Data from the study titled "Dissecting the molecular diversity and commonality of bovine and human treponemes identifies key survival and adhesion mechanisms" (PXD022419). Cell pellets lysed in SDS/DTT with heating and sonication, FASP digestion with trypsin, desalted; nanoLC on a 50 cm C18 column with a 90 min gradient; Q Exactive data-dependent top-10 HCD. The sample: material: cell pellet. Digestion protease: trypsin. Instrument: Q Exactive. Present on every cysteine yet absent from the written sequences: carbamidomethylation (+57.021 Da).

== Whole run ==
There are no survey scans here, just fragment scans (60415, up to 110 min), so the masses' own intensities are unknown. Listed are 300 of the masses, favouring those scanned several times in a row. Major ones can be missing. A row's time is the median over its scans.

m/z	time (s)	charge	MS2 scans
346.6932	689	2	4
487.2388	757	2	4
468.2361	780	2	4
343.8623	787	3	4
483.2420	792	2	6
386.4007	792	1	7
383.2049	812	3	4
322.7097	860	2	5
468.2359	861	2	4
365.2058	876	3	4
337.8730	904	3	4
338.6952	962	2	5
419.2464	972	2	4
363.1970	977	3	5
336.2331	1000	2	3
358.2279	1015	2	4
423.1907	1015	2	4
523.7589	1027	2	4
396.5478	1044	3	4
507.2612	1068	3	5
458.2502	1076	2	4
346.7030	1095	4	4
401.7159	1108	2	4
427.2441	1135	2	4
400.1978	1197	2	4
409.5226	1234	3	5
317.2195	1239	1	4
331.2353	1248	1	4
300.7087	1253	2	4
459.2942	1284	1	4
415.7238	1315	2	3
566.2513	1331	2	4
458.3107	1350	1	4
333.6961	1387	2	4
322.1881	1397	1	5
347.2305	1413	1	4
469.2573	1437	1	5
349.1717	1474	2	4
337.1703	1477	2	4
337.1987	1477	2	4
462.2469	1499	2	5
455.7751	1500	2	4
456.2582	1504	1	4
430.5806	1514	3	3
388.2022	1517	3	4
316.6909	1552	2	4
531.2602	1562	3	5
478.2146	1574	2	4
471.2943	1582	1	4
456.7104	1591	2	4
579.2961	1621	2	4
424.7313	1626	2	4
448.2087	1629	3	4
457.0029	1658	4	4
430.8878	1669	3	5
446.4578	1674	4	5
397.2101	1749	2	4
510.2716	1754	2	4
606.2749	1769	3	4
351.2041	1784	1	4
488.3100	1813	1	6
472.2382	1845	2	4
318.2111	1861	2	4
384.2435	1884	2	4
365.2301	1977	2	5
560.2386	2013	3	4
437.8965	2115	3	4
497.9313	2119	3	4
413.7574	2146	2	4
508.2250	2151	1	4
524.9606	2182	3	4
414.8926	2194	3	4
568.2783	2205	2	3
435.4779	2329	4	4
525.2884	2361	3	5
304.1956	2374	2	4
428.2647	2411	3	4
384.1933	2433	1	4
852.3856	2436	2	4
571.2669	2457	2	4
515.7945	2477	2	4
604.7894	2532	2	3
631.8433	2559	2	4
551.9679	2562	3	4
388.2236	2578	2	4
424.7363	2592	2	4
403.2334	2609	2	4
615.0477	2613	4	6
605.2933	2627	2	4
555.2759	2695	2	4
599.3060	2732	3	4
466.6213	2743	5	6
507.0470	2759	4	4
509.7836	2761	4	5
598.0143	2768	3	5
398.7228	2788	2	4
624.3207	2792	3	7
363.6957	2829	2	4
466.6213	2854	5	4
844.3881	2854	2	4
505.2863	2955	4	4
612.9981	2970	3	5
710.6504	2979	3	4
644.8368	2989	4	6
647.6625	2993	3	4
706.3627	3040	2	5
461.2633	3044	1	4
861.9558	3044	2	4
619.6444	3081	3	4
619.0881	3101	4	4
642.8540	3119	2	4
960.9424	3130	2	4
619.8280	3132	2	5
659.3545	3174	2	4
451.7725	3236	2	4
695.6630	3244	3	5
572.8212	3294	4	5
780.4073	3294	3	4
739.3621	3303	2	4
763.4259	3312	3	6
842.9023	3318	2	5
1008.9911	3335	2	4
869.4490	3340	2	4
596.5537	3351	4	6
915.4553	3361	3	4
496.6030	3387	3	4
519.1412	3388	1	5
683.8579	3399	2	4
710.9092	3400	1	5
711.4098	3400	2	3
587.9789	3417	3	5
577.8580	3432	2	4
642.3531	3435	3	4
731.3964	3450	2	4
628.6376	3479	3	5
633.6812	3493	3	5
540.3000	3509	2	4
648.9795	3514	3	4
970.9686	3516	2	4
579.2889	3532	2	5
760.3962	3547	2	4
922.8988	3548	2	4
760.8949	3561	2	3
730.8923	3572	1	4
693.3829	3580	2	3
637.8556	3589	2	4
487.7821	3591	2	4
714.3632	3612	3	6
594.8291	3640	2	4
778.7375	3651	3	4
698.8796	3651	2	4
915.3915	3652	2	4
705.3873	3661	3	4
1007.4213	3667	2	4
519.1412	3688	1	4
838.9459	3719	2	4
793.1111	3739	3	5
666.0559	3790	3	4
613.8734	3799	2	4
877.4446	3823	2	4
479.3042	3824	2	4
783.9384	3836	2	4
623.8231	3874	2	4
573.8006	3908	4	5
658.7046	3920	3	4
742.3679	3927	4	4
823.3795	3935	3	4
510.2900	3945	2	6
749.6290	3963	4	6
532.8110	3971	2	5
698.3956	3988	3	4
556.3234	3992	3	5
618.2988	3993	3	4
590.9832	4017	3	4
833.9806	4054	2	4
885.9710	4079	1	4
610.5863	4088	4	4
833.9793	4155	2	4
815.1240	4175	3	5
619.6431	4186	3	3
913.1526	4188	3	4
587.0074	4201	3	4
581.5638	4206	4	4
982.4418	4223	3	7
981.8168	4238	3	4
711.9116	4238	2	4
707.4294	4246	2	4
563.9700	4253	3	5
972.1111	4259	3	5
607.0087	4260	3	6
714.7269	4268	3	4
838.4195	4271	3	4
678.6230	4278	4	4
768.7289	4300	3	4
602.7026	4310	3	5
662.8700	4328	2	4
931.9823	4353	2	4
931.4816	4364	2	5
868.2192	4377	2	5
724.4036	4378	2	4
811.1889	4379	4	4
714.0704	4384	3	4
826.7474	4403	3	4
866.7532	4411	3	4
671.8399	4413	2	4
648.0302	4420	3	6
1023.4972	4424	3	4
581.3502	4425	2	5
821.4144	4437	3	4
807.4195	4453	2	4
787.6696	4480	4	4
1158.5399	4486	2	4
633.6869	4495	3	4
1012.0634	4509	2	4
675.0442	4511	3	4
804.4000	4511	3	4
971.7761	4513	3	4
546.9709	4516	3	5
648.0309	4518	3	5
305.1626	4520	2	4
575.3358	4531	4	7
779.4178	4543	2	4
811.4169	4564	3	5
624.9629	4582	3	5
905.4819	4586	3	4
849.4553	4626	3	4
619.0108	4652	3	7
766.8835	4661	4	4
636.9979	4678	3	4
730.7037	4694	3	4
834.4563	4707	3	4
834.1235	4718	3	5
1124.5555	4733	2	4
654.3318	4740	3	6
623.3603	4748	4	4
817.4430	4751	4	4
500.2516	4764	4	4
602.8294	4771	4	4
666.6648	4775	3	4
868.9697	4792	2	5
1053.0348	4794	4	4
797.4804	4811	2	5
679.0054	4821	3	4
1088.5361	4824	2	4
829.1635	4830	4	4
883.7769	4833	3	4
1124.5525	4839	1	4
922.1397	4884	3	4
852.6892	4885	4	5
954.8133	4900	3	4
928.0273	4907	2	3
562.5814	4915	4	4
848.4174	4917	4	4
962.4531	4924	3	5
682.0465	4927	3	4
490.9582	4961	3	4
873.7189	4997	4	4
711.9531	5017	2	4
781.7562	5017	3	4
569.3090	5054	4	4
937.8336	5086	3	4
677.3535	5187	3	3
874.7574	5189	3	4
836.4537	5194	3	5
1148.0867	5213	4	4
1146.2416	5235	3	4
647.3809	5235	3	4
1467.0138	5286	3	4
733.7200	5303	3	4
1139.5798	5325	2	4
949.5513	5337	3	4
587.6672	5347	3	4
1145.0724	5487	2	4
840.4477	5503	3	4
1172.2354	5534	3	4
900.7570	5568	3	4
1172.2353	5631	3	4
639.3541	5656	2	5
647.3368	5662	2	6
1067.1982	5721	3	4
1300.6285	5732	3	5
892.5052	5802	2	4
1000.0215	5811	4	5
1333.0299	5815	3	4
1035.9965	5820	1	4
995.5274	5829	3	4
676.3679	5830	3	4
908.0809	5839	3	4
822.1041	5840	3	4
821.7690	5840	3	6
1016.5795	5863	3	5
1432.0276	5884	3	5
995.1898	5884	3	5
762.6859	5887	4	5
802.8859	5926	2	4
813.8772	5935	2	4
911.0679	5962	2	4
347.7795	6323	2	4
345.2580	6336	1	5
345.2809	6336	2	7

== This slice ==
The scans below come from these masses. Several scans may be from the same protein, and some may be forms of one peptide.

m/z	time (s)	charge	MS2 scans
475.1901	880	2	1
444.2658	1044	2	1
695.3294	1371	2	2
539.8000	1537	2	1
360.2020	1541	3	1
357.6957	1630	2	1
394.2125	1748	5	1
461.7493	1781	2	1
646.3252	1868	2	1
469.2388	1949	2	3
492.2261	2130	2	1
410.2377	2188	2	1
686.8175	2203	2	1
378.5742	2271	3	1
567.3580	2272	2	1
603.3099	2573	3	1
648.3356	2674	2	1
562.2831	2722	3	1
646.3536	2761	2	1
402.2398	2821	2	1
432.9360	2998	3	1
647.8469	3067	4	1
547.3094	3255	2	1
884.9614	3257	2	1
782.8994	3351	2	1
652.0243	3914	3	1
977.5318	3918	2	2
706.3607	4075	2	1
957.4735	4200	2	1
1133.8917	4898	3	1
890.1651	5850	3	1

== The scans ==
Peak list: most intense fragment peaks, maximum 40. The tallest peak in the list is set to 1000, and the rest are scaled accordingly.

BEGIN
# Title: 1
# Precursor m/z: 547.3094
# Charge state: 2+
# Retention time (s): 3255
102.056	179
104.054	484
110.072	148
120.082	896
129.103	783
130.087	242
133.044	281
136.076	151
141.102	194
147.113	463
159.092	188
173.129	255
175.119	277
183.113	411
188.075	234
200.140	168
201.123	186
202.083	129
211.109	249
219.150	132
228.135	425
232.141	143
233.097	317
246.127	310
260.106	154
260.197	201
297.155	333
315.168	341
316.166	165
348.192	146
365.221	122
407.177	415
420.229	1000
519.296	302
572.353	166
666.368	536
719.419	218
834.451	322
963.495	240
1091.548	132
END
Peak labels:
F immonium	120.082
y1-H2O	129.103
y1-NH3	130.087
C(cam) immonium	133.044
y1	147.113
int SI-CO	173.129
int SI-H2O	183.113
a2	200.140
int SI	201.123
int NS	202.083
b2-NH3	211.109
b2	228.135
int VC	260.106
y2	260.197
b3-H2O	297.155
b3	315.168
int SIF	348.192
int FVC	407.177
y3	420.229
y4	519.296
y5	666.368
y8-NH3	963.495
ID: INSIFVCLK, confident

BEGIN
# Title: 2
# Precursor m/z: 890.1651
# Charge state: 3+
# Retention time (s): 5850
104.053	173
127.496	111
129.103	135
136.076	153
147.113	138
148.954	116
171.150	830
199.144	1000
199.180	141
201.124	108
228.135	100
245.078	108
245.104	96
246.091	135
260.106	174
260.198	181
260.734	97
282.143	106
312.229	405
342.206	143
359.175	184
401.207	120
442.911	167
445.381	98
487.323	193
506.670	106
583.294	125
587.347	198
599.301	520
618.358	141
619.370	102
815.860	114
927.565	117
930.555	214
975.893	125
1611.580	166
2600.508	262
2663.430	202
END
Peak labels:
M immonium	104.053
y1-H2O	129.103
y1	147.113
a2	171.150
b2	199.144
int NL	228.135
int DE	245.078
int MN	246.091
int MQ	260.106
y2	260.198
b3	312.229
int ILD	342.206
int IMN	359.175
y4	487.323
int PTTALD	599.301
y5	618.358
y8	930.555
ID: VVILDEPTTALDVIMQAQIMNLLK, fairly confident

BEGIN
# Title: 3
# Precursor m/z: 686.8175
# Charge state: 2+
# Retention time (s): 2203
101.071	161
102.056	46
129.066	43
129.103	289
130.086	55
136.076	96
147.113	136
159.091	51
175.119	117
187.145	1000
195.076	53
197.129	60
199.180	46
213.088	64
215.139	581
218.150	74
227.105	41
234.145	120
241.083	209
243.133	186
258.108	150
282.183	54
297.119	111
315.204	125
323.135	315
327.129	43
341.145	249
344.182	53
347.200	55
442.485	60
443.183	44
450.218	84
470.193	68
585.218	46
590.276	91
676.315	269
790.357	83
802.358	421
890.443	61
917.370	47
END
Peak labels:
Q immonium	101.071
E immonium	102.056
y1-H2O	129.103
y1-NH3	130.086
y1	147.113
b2-H2O	195.076
b2	213.088
y2	234.145
b3-H2O	323.135
b3	341.145
y4	450.218
b4	470.193
y6	676.315
y7	790.357
ID: (-17.03)-QTQELNPESESK, confident

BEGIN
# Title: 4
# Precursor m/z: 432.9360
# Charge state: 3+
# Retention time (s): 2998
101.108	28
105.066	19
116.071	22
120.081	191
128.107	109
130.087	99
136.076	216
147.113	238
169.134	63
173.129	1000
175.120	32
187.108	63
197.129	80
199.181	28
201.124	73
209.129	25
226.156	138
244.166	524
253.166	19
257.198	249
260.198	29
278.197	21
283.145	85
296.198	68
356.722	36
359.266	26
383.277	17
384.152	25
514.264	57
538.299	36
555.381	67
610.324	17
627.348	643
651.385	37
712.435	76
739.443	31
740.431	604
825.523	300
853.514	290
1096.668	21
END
Peak labels:
K immonium	101.108
y1-NH3	130.087
y1	147.113
a2	173.129
b2	201.124
y2-H2O	226.156
y2	244.166
b3-H2O	296.198
b6(2+)	356.722
int LIR	383.277
int IRED	514.264
b6	712.435
y9	1096.668
ID: SILIREDLIPK, leaning

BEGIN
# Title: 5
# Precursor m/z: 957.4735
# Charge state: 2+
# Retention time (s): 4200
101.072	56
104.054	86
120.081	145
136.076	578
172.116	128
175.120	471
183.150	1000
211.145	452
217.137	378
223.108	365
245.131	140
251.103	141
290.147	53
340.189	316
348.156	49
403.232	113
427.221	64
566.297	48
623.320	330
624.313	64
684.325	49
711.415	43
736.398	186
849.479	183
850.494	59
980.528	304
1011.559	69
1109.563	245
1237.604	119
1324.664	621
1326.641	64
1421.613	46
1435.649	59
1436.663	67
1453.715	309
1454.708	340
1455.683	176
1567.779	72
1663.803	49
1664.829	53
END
Peak labels:
Q immonium	101.072
M immonium	104.054
Y immonium	136.076
y1	175.120
int PI-CO	183.150
int PI	211.145
int ML-CO	217.137
a2	223.108
int ML	245.131
b2	251.103
y2	290.147
int PIE	340.189
b3	348.156
y3	403.232
int PIES	427.221
y4	566.297
y5	623.320
int PIESQE	684.325
y6	736.398
y7	849.479
y8	980.528
y9	1109.563
y11	1324.664
y12-NH3	1436.663
y12	1453.715
y12 13C	1454.708
ID: SYPIESQEMLLGYLDR, confident

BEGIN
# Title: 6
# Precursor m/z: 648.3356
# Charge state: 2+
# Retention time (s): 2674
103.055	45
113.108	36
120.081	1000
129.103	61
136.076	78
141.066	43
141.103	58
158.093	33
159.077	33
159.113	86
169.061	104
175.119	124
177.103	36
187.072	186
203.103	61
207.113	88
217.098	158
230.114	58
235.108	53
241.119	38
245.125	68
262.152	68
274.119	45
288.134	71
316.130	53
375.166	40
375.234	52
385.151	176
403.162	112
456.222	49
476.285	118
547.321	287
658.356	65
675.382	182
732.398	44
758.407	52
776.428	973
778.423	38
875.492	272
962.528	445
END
Peak labels:
F immonium	120.081
y1-NH3	158.093
a2	159.077
b2-H2O	169.061
y1	175.119
b2	187.072
int FS-CO	207.113
int FS-H2O	217.098
int TQ	230.114
int FS	235.108
y2-NH3	245.125
y2	262.152
b3-H2O	316.130
y3	375.234
b4-H2O	403.162
y4	476.285
y5	547.321
y6-NH3	658.356
y6	675.382
y7	776.428
y8	875.492
y9	962.528
ID: EGFSVTQATLSR, confident

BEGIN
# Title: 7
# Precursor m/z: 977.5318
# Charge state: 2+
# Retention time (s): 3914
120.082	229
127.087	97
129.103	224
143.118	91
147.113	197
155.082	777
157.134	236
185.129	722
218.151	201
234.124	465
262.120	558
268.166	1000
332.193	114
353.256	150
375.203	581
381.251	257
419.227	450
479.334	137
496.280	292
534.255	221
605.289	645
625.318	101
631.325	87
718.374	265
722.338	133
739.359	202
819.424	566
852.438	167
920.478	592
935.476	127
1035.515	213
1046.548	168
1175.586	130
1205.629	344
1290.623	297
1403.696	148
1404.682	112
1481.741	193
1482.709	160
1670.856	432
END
Peak labels:
int PG-CO	127.087
y1-H2O	129.103
y1	147.113
int PG	155.082
a2	157.134
b2	185.129
y2	218.151
int AVP	268.166
y3	332.193
a4	353.256
b4	381.251
y4	419.227
int PGLLD	496.280
y5	534.255
y6	605.289
int PGLLDE	625.318
y7	718.374
y8	819.424
y10	1046.548
y11	1175.586
y12	1290.623
y13	1403.696
y16	1670.856
ID: LAVPGLLDENITIADSNAK, confident

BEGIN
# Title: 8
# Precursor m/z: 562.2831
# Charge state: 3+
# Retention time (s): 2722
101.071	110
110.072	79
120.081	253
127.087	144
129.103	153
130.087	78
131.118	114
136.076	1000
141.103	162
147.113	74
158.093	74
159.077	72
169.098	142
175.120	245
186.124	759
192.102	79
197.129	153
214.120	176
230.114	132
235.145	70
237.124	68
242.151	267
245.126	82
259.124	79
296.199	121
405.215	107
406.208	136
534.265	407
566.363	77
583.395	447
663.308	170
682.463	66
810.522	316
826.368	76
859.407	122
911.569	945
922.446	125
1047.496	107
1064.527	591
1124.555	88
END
Peak labels:
Q immonium	101.071
Y immonium	136.076
y1-NH3	158.093
y1	175.120
b2	242.151
y2-NH3	245.126
y6-NH3(2+)	259.124
b3	405.215
y4	406.208
y6	534.265
y7	663.308
y8	826.368
ID: LQYVLNQYEGAGSSR, confident

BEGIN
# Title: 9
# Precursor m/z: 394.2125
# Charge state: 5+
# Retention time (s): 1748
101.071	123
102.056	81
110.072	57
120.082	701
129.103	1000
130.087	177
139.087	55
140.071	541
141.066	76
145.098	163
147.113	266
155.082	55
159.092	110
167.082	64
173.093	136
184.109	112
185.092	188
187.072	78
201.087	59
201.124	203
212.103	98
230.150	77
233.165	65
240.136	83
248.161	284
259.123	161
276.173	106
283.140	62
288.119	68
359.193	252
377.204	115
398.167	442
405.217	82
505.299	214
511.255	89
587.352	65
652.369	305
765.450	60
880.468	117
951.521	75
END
Peak labels: no assignments
ID: unassigned

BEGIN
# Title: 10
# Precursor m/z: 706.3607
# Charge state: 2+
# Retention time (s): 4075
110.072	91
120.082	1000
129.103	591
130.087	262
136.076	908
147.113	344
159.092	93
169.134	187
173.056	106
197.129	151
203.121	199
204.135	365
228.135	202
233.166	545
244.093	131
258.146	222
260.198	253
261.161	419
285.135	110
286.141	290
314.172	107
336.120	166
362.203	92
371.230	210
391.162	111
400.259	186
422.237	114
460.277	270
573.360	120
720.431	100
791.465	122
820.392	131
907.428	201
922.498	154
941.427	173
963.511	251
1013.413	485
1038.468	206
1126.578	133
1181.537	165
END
Peak labels:
F immonium	120.082
y1-H2O	129.103
y1-NH3	130.087
Y immonium	136.076
y1	147.113
b2	173.056
int FI-CO	233.166
int GDA	244.093
a3	258.146
y2	260.198
int FI	261.161
b3	286.141
int IAE	314.172
int YGD	336.120
y3-H2O	371.230
int GDAF	391.162
y4	460.277
y5	573.360
y6	720.431
y7	791.465
y9	963.511
y10	1126.578
ID: DGIYGDAFIAELK, confident

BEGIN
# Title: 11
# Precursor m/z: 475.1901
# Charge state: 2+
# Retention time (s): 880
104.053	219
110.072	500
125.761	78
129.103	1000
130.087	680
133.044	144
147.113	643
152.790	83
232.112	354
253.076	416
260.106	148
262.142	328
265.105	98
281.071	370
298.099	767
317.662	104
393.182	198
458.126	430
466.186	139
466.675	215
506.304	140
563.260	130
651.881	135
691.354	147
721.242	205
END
Peak labels:
M immonium	104.053
H immonium	110.072
y1-H2O	129.103
y1-NH3	130.087
a1	133.044
y1	147.113
int CV-CO	232.112
int CV	260.106
y2	262.142
b2	298.099
y3	393.182
b3	458.126
precursor-H2O(2+)	466.186
precursor-NH3(2+)	466.675
ID: CHCVMDK, confident

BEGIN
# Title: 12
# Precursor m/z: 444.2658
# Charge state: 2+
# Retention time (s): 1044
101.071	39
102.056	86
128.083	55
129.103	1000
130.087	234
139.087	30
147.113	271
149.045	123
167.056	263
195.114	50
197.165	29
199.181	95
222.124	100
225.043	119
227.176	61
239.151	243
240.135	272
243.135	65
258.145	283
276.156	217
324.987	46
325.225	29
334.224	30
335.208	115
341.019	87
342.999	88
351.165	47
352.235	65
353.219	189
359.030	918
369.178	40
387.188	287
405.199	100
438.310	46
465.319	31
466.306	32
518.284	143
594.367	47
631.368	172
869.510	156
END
Peak labels:
a1	101.071
E immonium	102.056
y1-H2O	129.103
y1-NH3	130.087
y1	147.113
int LI-CO	199.181
int LI	227.176
b2-H2O	239.151
b2-NH3	240.135
int IE	243.135
y2-H2O	258.145
y2	276.156
b3-H2O	352.235
b3-NH3	353.219
y3-H2O	387.188
y3	405.199
b4-H2O	465.319
b4-NH3	466.306
y4	518.284
b5-H2O	594.367
y5	631.368
ID: QKLIEEK, confident

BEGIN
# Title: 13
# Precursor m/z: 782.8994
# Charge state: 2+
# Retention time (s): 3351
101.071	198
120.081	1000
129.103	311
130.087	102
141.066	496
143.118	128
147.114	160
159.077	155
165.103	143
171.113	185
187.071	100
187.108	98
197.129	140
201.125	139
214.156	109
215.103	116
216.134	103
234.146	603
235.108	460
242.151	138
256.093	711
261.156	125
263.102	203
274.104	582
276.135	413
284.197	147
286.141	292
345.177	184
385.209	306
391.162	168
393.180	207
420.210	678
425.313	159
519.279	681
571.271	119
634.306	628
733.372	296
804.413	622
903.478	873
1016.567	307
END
Peak labels:
Q immonium	101.071
F immonium	120.081
y1-H2O	129.103
y1-NH3	130.087
b2-H2O	141.066
int VA-CO	143.118
y1	147.114
b2	159.077
int VA	171.113
int GE	187.071
int VD-CO	187.108
int QI-CO	214.156
int VD	215.103
y2-H2O	216.134
y2	234.146
int DF-CO	235.108
int QI	242.151
b3-H2O	256.093
int DF	263.102
b3	274.104
int FQ	276.135
int IVA	284.197
int AVD	286.141
y3-H2O	345.177
int VAVD	385.209
int DFQ	391.162
y4	420.210
y5	519.279
y6	634.306
y7	733.372
y8	804.413
y9	903.478
y10	1016.567
ID: GTDFQIVAVDVGESK, confident

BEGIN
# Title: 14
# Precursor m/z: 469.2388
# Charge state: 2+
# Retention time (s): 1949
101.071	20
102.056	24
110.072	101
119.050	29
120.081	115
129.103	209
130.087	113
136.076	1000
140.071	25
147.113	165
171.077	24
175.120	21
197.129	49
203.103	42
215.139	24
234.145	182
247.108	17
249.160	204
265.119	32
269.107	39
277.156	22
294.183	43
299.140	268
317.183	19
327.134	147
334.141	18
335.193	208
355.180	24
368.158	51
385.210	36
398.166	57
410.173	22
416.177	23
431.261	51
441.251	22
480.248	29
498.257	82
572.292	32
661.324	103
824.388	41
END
Peak labels:
y1-H2O	129.103
y1-NH3	130.087
Y immonium	136.076
y1	147.113
y2	234.145
int YT-H2O	247.108
a2	249.160
int YT	265.119
b2	277.156
int YY-CO	299.140
y3-H2O	317.183
int YY	327.134
y3	335.193
y4-H2O	480.248
y4	498.257
y5	661.324
y6	824.388
ID: LYYYTSK, confident

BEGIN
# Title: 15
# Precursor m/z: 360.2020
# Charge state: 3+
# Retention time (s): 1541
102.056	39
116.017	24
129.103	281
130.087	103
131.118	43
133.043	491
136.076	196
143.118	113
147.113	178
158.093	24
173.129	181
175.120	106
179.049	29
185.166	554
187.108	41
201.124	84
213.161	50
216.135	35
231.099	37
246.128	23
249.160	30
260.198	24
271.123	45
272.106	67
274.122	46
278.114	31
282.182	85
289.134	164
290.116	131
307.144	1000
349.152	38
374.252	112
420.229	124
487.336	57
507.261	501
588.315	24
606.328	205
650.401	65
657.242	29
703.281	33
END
Peak labels:
E immonium	102.056
Y immonium	136.076
a2	143.118
y1-NH3	158.093
y1	175.120
y3	374.252
y4	487.336
y5	650.401
ID: AVEEYIAKR, fairly confident

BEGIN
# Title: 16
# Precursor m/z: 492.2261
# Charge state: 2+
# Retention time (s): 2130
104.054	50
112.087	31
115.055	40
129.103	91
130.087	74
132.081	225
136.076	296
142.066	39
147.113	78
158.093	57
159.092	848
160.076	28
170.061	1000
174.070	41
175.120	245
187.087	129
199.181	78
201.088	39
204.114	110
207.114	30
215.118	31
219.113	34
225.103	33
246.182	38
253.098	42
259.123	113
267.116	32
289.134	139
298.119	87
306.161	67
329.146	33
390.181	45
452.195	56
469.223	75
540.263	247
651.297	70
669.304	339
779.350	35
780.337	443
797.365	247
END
Peak labels:
M immonium	104.054
R-NH3 immonium	112.087
Y immonium	136.076
y1-NH3	158.093
W immonium	159.092
y1	175.120
int EA	201.088
y2-NH3	289.134
b2-NH3	298.119
y2	306.161
int QEA	329.146
y6-H2O(2+)	390.181
y3-NH3	452.195
y3	469.223
y4	540.263
y5-H2O	651.297
y5	669.304
y6-H2O	779.350
y6-NH3	780.337
y6	797.365
ID: WQEAYMR, confident

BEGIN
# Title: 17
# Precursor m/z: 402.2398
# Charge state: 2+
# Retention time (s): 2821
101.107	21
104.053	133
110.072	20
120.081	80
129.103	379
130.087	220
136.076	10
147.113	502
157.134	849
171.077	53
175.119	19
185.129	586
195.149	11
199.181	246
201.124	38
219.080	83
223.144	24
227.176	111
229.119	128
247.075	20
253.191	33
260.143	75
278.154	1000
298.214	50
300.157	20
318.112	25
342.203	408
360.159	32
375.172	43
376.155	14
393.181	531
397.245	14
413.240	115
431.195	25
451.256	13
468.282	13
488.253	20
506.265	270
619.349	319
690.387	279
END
Peak labels:
K immonium	101.107
M immonium	104.053
y1-H2O	129.103
y1-NH3	130.087
y1	147.113
a2	157.134
b2	185.129
int LI-CO	199.181
int ID-CO	201.124
int DM-CO	219.080
int LI	227.176
int ID	229.119
int DM	247.075
y2-H2O	260.143
y2	278.154
b3	298.214
int LID	342.203
int IDM	360.159
y3-H2O	375.172
y3-NH3	376.155
y3	393.181
int ALID	413.240
y4-H2O	488.253
y4	506.265
y5	619.349
y6	690.387
ID: LALIDMK, confident

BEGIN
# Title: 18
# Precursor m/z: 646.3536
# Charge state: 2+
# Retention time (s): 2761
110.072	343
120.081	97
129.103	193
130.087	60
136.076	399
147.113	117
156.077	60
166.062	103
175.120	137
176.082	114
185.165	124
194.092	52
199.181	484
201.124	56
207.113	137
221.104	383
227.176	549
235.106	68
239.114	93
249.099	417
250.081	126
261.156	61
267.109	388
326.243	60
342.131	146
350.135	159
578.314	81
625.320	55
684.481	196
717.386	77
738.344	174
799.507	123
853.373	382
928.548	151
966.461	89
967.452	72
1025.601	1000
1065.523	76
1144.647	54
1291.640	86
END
Peak labels:
H immonium	110.072
y1	175.120
a2	239.114
b2-H2O	249.099
b2	267.109
int PED	342.131
int PEDVAL	625.320
y6	684.481
y7	799.507
y8	928.548
y9	1025.601
y10-H2O	1144.647
ID: EHPEDVALLIR, leaning; alternatively EHPEDVALLLR, doubtful

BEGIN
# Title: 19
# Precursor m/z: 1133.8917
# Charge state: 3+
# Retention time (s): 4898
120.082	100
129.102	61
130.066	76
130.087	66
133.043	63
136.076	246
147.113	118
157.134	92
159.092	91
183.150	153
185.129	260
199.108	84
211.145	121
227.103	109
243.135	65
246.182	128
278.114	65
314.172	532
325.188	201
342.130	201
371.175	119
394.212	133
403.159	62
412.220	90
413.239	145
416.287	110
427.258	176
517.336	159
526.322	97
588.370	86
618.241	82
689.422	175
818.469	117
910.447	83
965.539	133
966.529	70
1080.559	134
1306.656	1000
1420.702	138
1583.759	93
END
Peak labels: no assignments
ID: none found

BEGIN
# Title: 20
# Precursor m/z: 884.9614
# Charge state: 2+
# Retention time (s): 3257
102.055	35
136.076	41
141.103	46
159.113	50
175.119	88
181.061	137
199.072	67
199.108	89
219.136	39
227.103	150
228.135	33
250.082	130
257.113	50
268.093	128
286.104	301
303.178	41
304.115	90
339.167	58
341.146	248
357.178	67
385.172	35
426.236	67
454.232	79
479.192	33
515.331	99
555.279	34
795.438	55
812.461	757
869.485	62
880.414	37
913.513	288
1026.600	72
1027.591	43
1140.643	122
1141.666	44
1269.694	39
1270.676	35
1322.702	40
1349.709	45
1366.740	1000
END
Peak labels:
a1	102.055
y1	175.119
b2-H2O	199.072
int TP	199.108
int PE	227.103
int NL	228.135
b3-H2O	286.104
b3	304.115
int ENL-H2O	339.167
int PEN	341.146
int ENL	357.178
b4-H2O	385.172
int NLTP	426.236
int PENL	454.232
y4	515.331
int PENLT	555.279
y7-NH3	795.438
y7	812.461
y8	913.513
y9	1026.600
y10	1140.643
y11	1269.694
y12-NH3	1349.709
y12	1366.740
ID: ESSVPENLTPAELNLR, confident

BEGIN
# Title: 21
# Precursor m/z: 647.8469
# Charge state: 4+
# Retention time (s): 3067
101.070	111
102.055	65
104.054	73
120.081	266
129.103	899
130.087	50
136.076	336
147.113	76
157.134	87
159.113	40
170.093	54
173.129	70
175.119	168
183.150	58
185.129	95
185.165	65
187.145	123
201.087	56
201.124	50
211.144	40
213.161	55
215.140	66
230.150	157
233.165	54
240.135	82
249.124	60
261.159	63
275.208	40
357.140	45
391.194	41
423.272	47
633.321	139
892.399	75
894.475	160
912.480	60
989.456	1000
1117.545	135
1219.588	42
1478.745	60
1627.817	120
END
Peak labels:
Q immonium	101.070
E immonium	102.055
F immonium	120.081
y1	175.119
int PGSD	357.140
y3	391.194
y5	633.321
y8	892.399
b9-H2O	894.475
b9	912.480
y9	989.456
y10	1117.545
y13	1478.745
ID: ADQKPITASVVLFTKPGSDIETDR, fairly confident

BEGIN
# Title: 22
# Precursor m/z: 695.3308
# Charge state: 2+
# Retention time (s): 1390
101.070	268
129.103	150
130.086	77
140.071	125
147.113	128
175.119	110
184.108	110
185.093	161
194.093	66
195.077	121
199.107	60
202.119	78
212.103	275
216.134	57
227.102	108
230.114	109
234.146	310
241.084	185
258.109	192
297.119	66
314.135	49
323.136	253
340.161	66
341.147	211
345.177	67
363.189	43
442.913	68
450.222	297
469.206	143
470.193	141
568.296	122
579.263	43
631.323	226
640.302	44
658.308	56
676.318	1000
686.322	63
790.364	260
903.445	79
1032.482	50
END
Against scan 3, this peptide measures about 17.03 Da heavier. The peaks in common include scan 3's y1, y2, y4, y6 and y7. Shifted by that mass: scan 3's b2 to 230.114.
Peak labels:
a1	101.070
y1-H2O	129.103
y1-NH3	130.086
y1	147.113
int PE-CO	199.107
a2	202.119
b2-H2O	212.103
y2-H2O	216.134
int PE	227.102
b2	230.114
y2	234.146
int QE	258.109
int PES	314.135
b3-H2O	340.161
b3-NH3	341.147
y3-H2O	345.177
y3	363.189
y4	450.222
b4-H2O	469.206
b4-NH3	470.193
y5	579.263
y6-H2O	658.308
y6	676.318
precursor-H2O(2+)	686.322
y7	790.364
y8	903.445
y9	1032.482
ID: QTQELNPESESK, confident

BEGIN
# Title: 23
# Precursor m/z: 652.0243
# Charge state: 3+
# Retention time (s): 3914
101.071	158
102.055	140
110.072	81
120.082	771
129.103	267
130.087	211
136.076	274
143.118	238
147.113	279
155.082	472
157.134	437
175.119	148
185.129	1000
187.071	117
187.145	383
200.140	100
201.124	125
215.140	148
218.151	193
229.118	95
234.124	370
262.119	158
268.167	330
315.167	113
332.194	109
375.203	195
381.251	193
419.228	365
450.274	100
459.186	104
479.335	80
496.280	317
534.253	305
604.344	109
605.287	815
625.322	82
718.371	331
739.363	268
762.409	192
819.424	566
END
The same neutral mass as scan 7, at another charge and at about the same time. The peaks in common include scan 7's y1, y2, y3, y4, y5, y6, y7 and y8.
Peak labels:
E immonium	102.055
y1-H2O	129.103
y1-NH3	130.087
y1	147.113
int PG	155.082
a2	157.134
b2	185.129
int AD	187.071
int IT-CO	187.145
y2-H2O	200.140
y2-NH3	201.124
int IT	215.140
y2	218.151
int LD	229.118
int AVP	268.167
y3-NH3	315.167
y3	332.194
b4	381.251
y4	419.228
int PGLLD	496.280
y5	534.253
y6	605.287
int PGLLDE	625.322
y7	718.371
y8	819.424
ID: LAVPGLLDENITIADSNAK, confident

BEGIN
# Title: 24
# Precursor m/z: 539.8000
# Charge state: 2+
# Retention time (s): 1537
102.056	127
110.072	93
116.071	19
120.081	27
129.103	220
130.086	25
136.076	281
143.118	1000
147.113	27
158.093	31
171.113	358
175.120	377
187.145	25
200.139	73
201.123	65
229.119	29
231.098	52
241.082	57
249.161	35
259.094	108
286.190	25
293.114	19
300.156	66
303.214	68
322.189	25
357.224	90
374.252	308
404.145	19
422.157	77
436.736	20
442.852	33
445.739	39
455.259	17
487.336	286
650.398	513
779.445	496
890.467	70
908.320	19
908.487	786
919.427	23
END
The same neutral mass as scan 15, in a different charge state and at about the same time. Shared peaks include scan 15's y1, y3, y4 and y5.
Peak labels:
E immonium	102.056
Y immonium	136.076
a2	143.118
y1-NH3	158.093
b2	171.113
y1	175.120
int AK	200.139
int VE-CO	201.123
int VE	229.119
int EE-CO	231.098
int EE-H2O	241.082
int EE	259.094
y2-NH3	286.190
int EY	293.114
b3	300.156
y2	303.214
y3-NH3	357.224
y3	374.252
int EEY-H2O	404.145
int EEY	422.157
y7-H2O(2+)	445.739
y4	487.336
y5	650.398
y6	779.445
y7	908.487
ID: AVEEYIAKR, confident

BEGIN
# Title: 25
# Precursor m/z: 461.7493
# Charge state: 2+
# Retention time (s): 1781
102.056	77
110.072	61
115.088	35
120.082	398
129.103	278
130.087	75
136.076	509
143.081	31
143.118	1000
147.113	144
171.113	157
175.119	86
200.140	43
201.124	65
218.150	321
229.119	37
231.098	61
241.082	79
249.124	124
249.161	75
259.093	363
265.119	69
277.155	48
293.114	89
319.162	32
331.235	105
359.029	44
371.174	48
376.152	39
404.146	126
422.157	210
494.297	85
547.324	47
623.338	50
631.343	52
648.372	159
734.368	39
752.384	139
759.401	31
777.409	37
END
Relative to scan 15, the neutral mass is about 156.10 Da lighter. Shifted by that mass: that scan's y3 to 218.150 (y2 here), y4 to 331.235 (y3 here), y5 to 494.297 (y4 here).
Peak labels:
E immonium	102.056
y1-H2O	129.103
y1-NH3	130.087
Y immonium	136.076
a2	143.118
y1	147.113
b2	171.113
y2-H2O	200.140
y2-NH3	201.124
y2	218.150
int VE	229.119
int EE-CO	231.098
int EE-H2O	241.082
int YI-CO	249.161
int EE	259.093
int EY-CO	265.119
int YI	277.155
int EY	293.114
y3	331.235
int EEY-H2O	404.146
int EEY	422.157
y4	494.297
y5	623.338
y6-H2O	734.368
y6	752.384
ID: AVEEYIAK, confident

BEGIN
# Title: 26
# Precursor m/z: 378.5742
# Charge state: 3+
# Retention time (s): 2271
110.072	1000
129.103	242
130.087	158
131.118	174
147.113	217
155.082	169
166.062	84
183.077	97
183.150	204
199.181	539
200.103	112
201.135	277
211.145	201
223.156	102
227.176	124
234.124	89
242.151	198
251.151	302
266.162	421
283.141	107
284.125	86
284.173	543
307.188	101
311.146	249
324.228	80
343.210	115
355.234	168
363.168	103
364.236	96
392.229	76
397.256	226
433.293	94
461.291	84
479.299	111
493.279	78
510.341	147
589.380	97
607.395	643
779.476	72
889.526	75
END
Peak labels:
H immonium	110.072
y1-H2O	129.103
y1-NH3	130.087
y1	147.113
int PL-CO	183.150
a2	199.181
int QA	200.103
int PL	211.145
int LH-CO	223.156
b2	227.176
int LQ	242.151
int LH	251.151
y2-H2O	266.162
y2	284.173
int PLL	324.228
b3	355.234
int LLH	364.236
y3	397.256
int PLLH	461.291
y4	510.341
y5	607.395
y7	779.476
y8-H2O	889.526
ID: LLQATPLLHK, confident

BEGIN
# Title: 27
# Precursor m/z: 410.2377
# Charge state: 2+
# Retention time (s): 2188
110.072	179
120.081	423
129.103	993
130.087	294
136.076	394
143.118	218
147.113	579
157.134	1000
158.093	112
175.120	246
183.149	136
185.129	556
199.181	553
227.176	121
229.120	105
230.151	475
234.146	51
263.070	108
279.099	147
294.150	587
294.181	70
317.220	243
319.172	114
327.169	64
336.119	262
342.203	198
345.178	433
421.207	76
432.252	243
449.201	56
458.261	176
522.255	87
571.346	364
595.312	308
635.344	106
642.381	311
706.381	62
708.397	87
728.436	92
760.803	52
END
Against scan 17, the neutral mass is about 16.00 Da heavier. Recurring here: scan 17's b2 and y1. Shifted by that mass: that scan's y2 to 294.150, y4 to 522.255, y5 to 635.344, y6 to 706.381.
Peak labels:
y1-H2O	129.103
y1-NH3	130.087
y1	147.113
a2	157.134
b2	185.129
y2-CH4SO	230.151
y2	294.150
int LID	342.203
y6-NH3(2+)	345.178
y4-CH4SO	458.261
y4	522.255
y5-CH4SO	571.346
y5	635.344
y6-CH4SO	642.381
y6	706.381
ID: LALIDM(+15.99)K, confident

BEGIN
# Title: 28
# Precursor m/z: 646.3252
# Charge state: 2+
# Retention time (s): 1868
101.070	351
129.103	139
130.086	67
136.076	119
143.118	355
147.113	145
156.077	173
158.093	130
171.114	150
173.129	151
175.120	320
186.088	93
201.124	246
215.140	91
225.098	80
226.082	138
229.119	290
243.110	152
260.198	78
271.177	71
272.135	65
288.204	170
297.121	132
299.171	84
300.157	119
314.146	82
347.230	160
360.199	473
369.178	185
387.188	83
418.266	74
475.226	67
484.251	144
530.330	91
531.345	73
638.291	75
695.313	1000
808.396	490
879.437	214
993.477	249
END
Peak labels:
Q immonium	101.070
Y immonium	136.076
a2	143.118
y1-NH3	158.093
b2	171.114
y1	175.120
int NA	186.088
int QN	243.110
a3	271.177
y2-NH3	272.135
b3	299.171
int QNA	314.146
y3	360.199
y4	475.226
b5	484.251
y5	638.291
y6	695.313
y7	808.396
y8	879.437
y9	993.477
ID: AVQNAIGYDANR, confident

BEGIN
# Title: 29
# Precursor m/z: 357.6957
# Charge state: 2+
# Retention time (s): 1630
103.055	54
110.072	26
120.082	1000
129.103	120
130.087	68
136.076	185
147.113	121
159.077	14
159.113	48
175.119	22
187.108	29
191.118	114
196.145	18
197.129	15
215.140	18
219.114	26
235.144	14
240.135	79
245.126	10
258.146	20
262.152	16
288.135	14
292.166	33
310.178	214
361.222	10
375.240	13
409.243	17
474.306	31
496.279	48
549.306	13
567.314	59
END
Peak labels: no assignments
ID: no peptide assigned

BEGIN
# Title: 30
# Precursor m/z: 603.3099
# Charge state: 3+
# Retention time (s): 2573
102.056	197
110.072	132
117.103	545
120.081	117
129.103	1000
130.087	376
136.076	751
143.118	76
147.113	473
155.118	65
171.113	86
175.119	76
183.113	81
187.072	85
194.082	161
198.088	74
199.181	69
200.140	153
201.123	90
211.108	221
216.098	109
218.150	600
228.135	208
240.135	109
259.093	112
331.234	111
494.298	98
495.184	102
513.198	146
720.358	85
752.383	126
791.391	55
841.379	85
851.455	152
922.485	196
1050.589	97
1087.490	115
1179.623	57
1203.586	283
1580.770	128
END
Relative to scan 25, this peptide measures about 885.42 Da heavier. Recurring here: that scan's y1, y2, y3, y4 and y6.
Peak labels:
E immonium	102.056
y1-H2O	129.103
y1-NH3	130.087
Y immonium	136.076
int AV-CO	143.118
y1	147.113
int AV	171.113
int GE	187.072
int NT-H2O	198.088
a2	200.140
y2-NH3	201.123
b2-NH3	211.108
int NT	216.098
y2	218.150
b2	228.135
int EE	259.093
y3	331.234
y4	494.298
y6	752.383
y7	851.455
y8	922.485
y9	1050.589
y10	1179.623
y14	1580.770
ID: VQGENTEKAVEEYIAK, confident

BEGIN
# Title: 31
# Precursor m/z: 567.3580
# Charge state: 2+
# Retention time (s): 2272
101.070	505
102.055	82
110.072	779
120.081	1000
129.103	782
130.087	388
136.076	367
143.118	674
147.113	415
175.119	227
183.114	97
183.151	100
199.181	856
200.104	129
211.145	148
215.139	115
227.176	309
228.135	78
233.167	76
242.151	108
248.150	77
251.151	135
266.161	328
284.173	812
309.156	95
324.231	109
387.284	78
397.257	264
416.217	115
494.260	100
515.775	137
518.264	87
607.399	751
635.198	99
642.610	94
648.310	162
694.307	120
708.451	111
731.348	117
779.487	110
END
Same neutral mass as scan 26, at another charge and at about the same time. Recurring here: scan 26's b2, y1, y2, y3, y5 and y7.
Peak labels:
Q immonium	101.070
H immonium	110.072
y1-H2O	129.103
y1-NH3	130.087
y1	147.113
int PL-CO	183.151
a2	199.181
int QA	200.104
int PL	211.145
b2	227.176
int LQ	242.151
int LH	251.151
y2-H2O	266.161
y2	284.173
int PLL	324.231
y3	397.257
y5	607.399
y6	708.451
y7	779.487
ID: LLQATPLLHK, confident

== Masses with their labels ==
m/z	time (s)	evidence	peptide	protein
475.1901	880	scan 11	CHCVMDK	ABC transporter ATP-binding protein (A0AAE6ISN8)
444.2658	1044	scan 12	QKLIEEK	Uncharacterized protein (A0A0B7GZA2)
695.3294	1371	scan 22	QTQELNPESESK	Uncharacterized protein (A0A0B7GZA2)
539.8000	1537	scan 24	AVEEYIAKR	Uncharacterized protein (A0A0B7GZA2)
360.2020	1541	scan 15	AVEEYIAKR	Uncharacterized protein (A0A0B7GZA2)
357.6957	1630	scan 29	unassigned	-
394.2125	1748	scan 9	unassigned	-
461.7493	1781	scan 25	AVEEYIAK	Uncharacterized protein (A0A0B7GZA2)
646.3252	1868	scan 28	AVQNAIGYDANR	fliF
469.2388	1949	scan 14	LYYYTSK	ABC transporter ATP-binding protein (A0AAE6ISN8)
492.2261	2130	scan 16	WQEAYMR	Uncharacterized protein (A0A0B7GZA2)
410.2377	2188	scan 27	LALIDM(+15.99)K	Uncharacterized protein (A0A0B7GZA2)
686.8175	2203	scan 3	(-17.03)-QTQELNPESESK	Uncharacterized protein (A0A0B7GZA2)
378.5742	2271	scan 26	LLQATPLLHK	ABC transporter ATP-binding protein (A0AAE6ISN8)
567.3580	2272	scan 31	LLQATPLLHK	ABC transporter ATP-binding protein (A0AAE6ISN8)
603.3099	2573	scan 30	VQGENTEKAVEEYIAK	Uncharacterized protein (A0A0B7GZA2)
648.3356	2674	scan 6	EGFSVTQATLSR	argR
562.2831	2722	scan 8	LQYVLNQYEGAGSSR	Uncharacterized protein (A0A0B7GZA2)
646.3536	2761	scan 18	EHPEDVALLIR (I or L uncertain)	fliF
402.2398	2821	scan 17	LALIDMK	Uncharacterized protein (A0A0B7GZA2)
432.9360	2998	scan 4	SILIREDLIPK (uncertain)	fliF, if the peptide is right
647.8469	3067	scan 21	ADQKPITASVVLFTKPGSDIETDR	fliF
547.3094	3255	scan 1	INSIFVCLK	argR
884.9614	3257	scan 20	ESSVPENLTPAELNLR	Uncharacterized protein (A0A0B7GZA2)
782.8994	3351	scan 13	GTDFQIVAVDVGESK	TlpA family protein disulfide reductase (A0AAE6M6Z3)
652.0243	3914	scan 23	LAVPGLLDENITIADSNAK	fliF
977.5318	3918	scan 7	LAVPGLLDENITIADSNAK	fliF
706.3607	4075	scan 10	DGIYGDAFIAELK	argR
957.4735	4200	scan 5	SYPIESQEMLLGYLDR	argR
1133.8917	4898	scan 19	unassigned	-
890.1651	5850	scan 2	VVILDEPTTALDVIMQAQIMNLLK	ABC transporter ATP-binding protein (A0AAE6ISN8)

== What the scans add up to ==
- Scans 1, 5, 6 and 10: 4 peptides of Arginine repressor (argR, A0A7H8VSL6, Treponema phagedenis). These scans cover residues 17-44 and 128-149 of its 157 residues.
- Scans 2, 11, 14, 26 and 31: 4 peptides of ABC transporter ATP-binding protein (FUT82_05580, A0AAE6ISN8, Treponema phagedenis). These scans cover residues 17-23, 180-203, 261-270 and 298-304 of its 328 residues.
- Scans 3, 8, 12, 15, 16, 17, 20, 22, 24, 25, 27 and 30: 9 peptides of Uncharacterized protein (TPHV1_510029, A0A0B7GZA2, Treponema phagedenis). These scans cover residues 26-41, 89-110, 118-124, 130-146, 151-157 and 205-216 of its 229 residues.
- Scans 7, 18, 21, 23 and 28: 4 peptides of Flagellar M-ring protein (fliF, A0A0B7GQF1, Treponema phagedenis). These scans cover residues 168-191, 203-221, 427-438 and 551-561 of its 567 residues. Scan 4 may belong here too.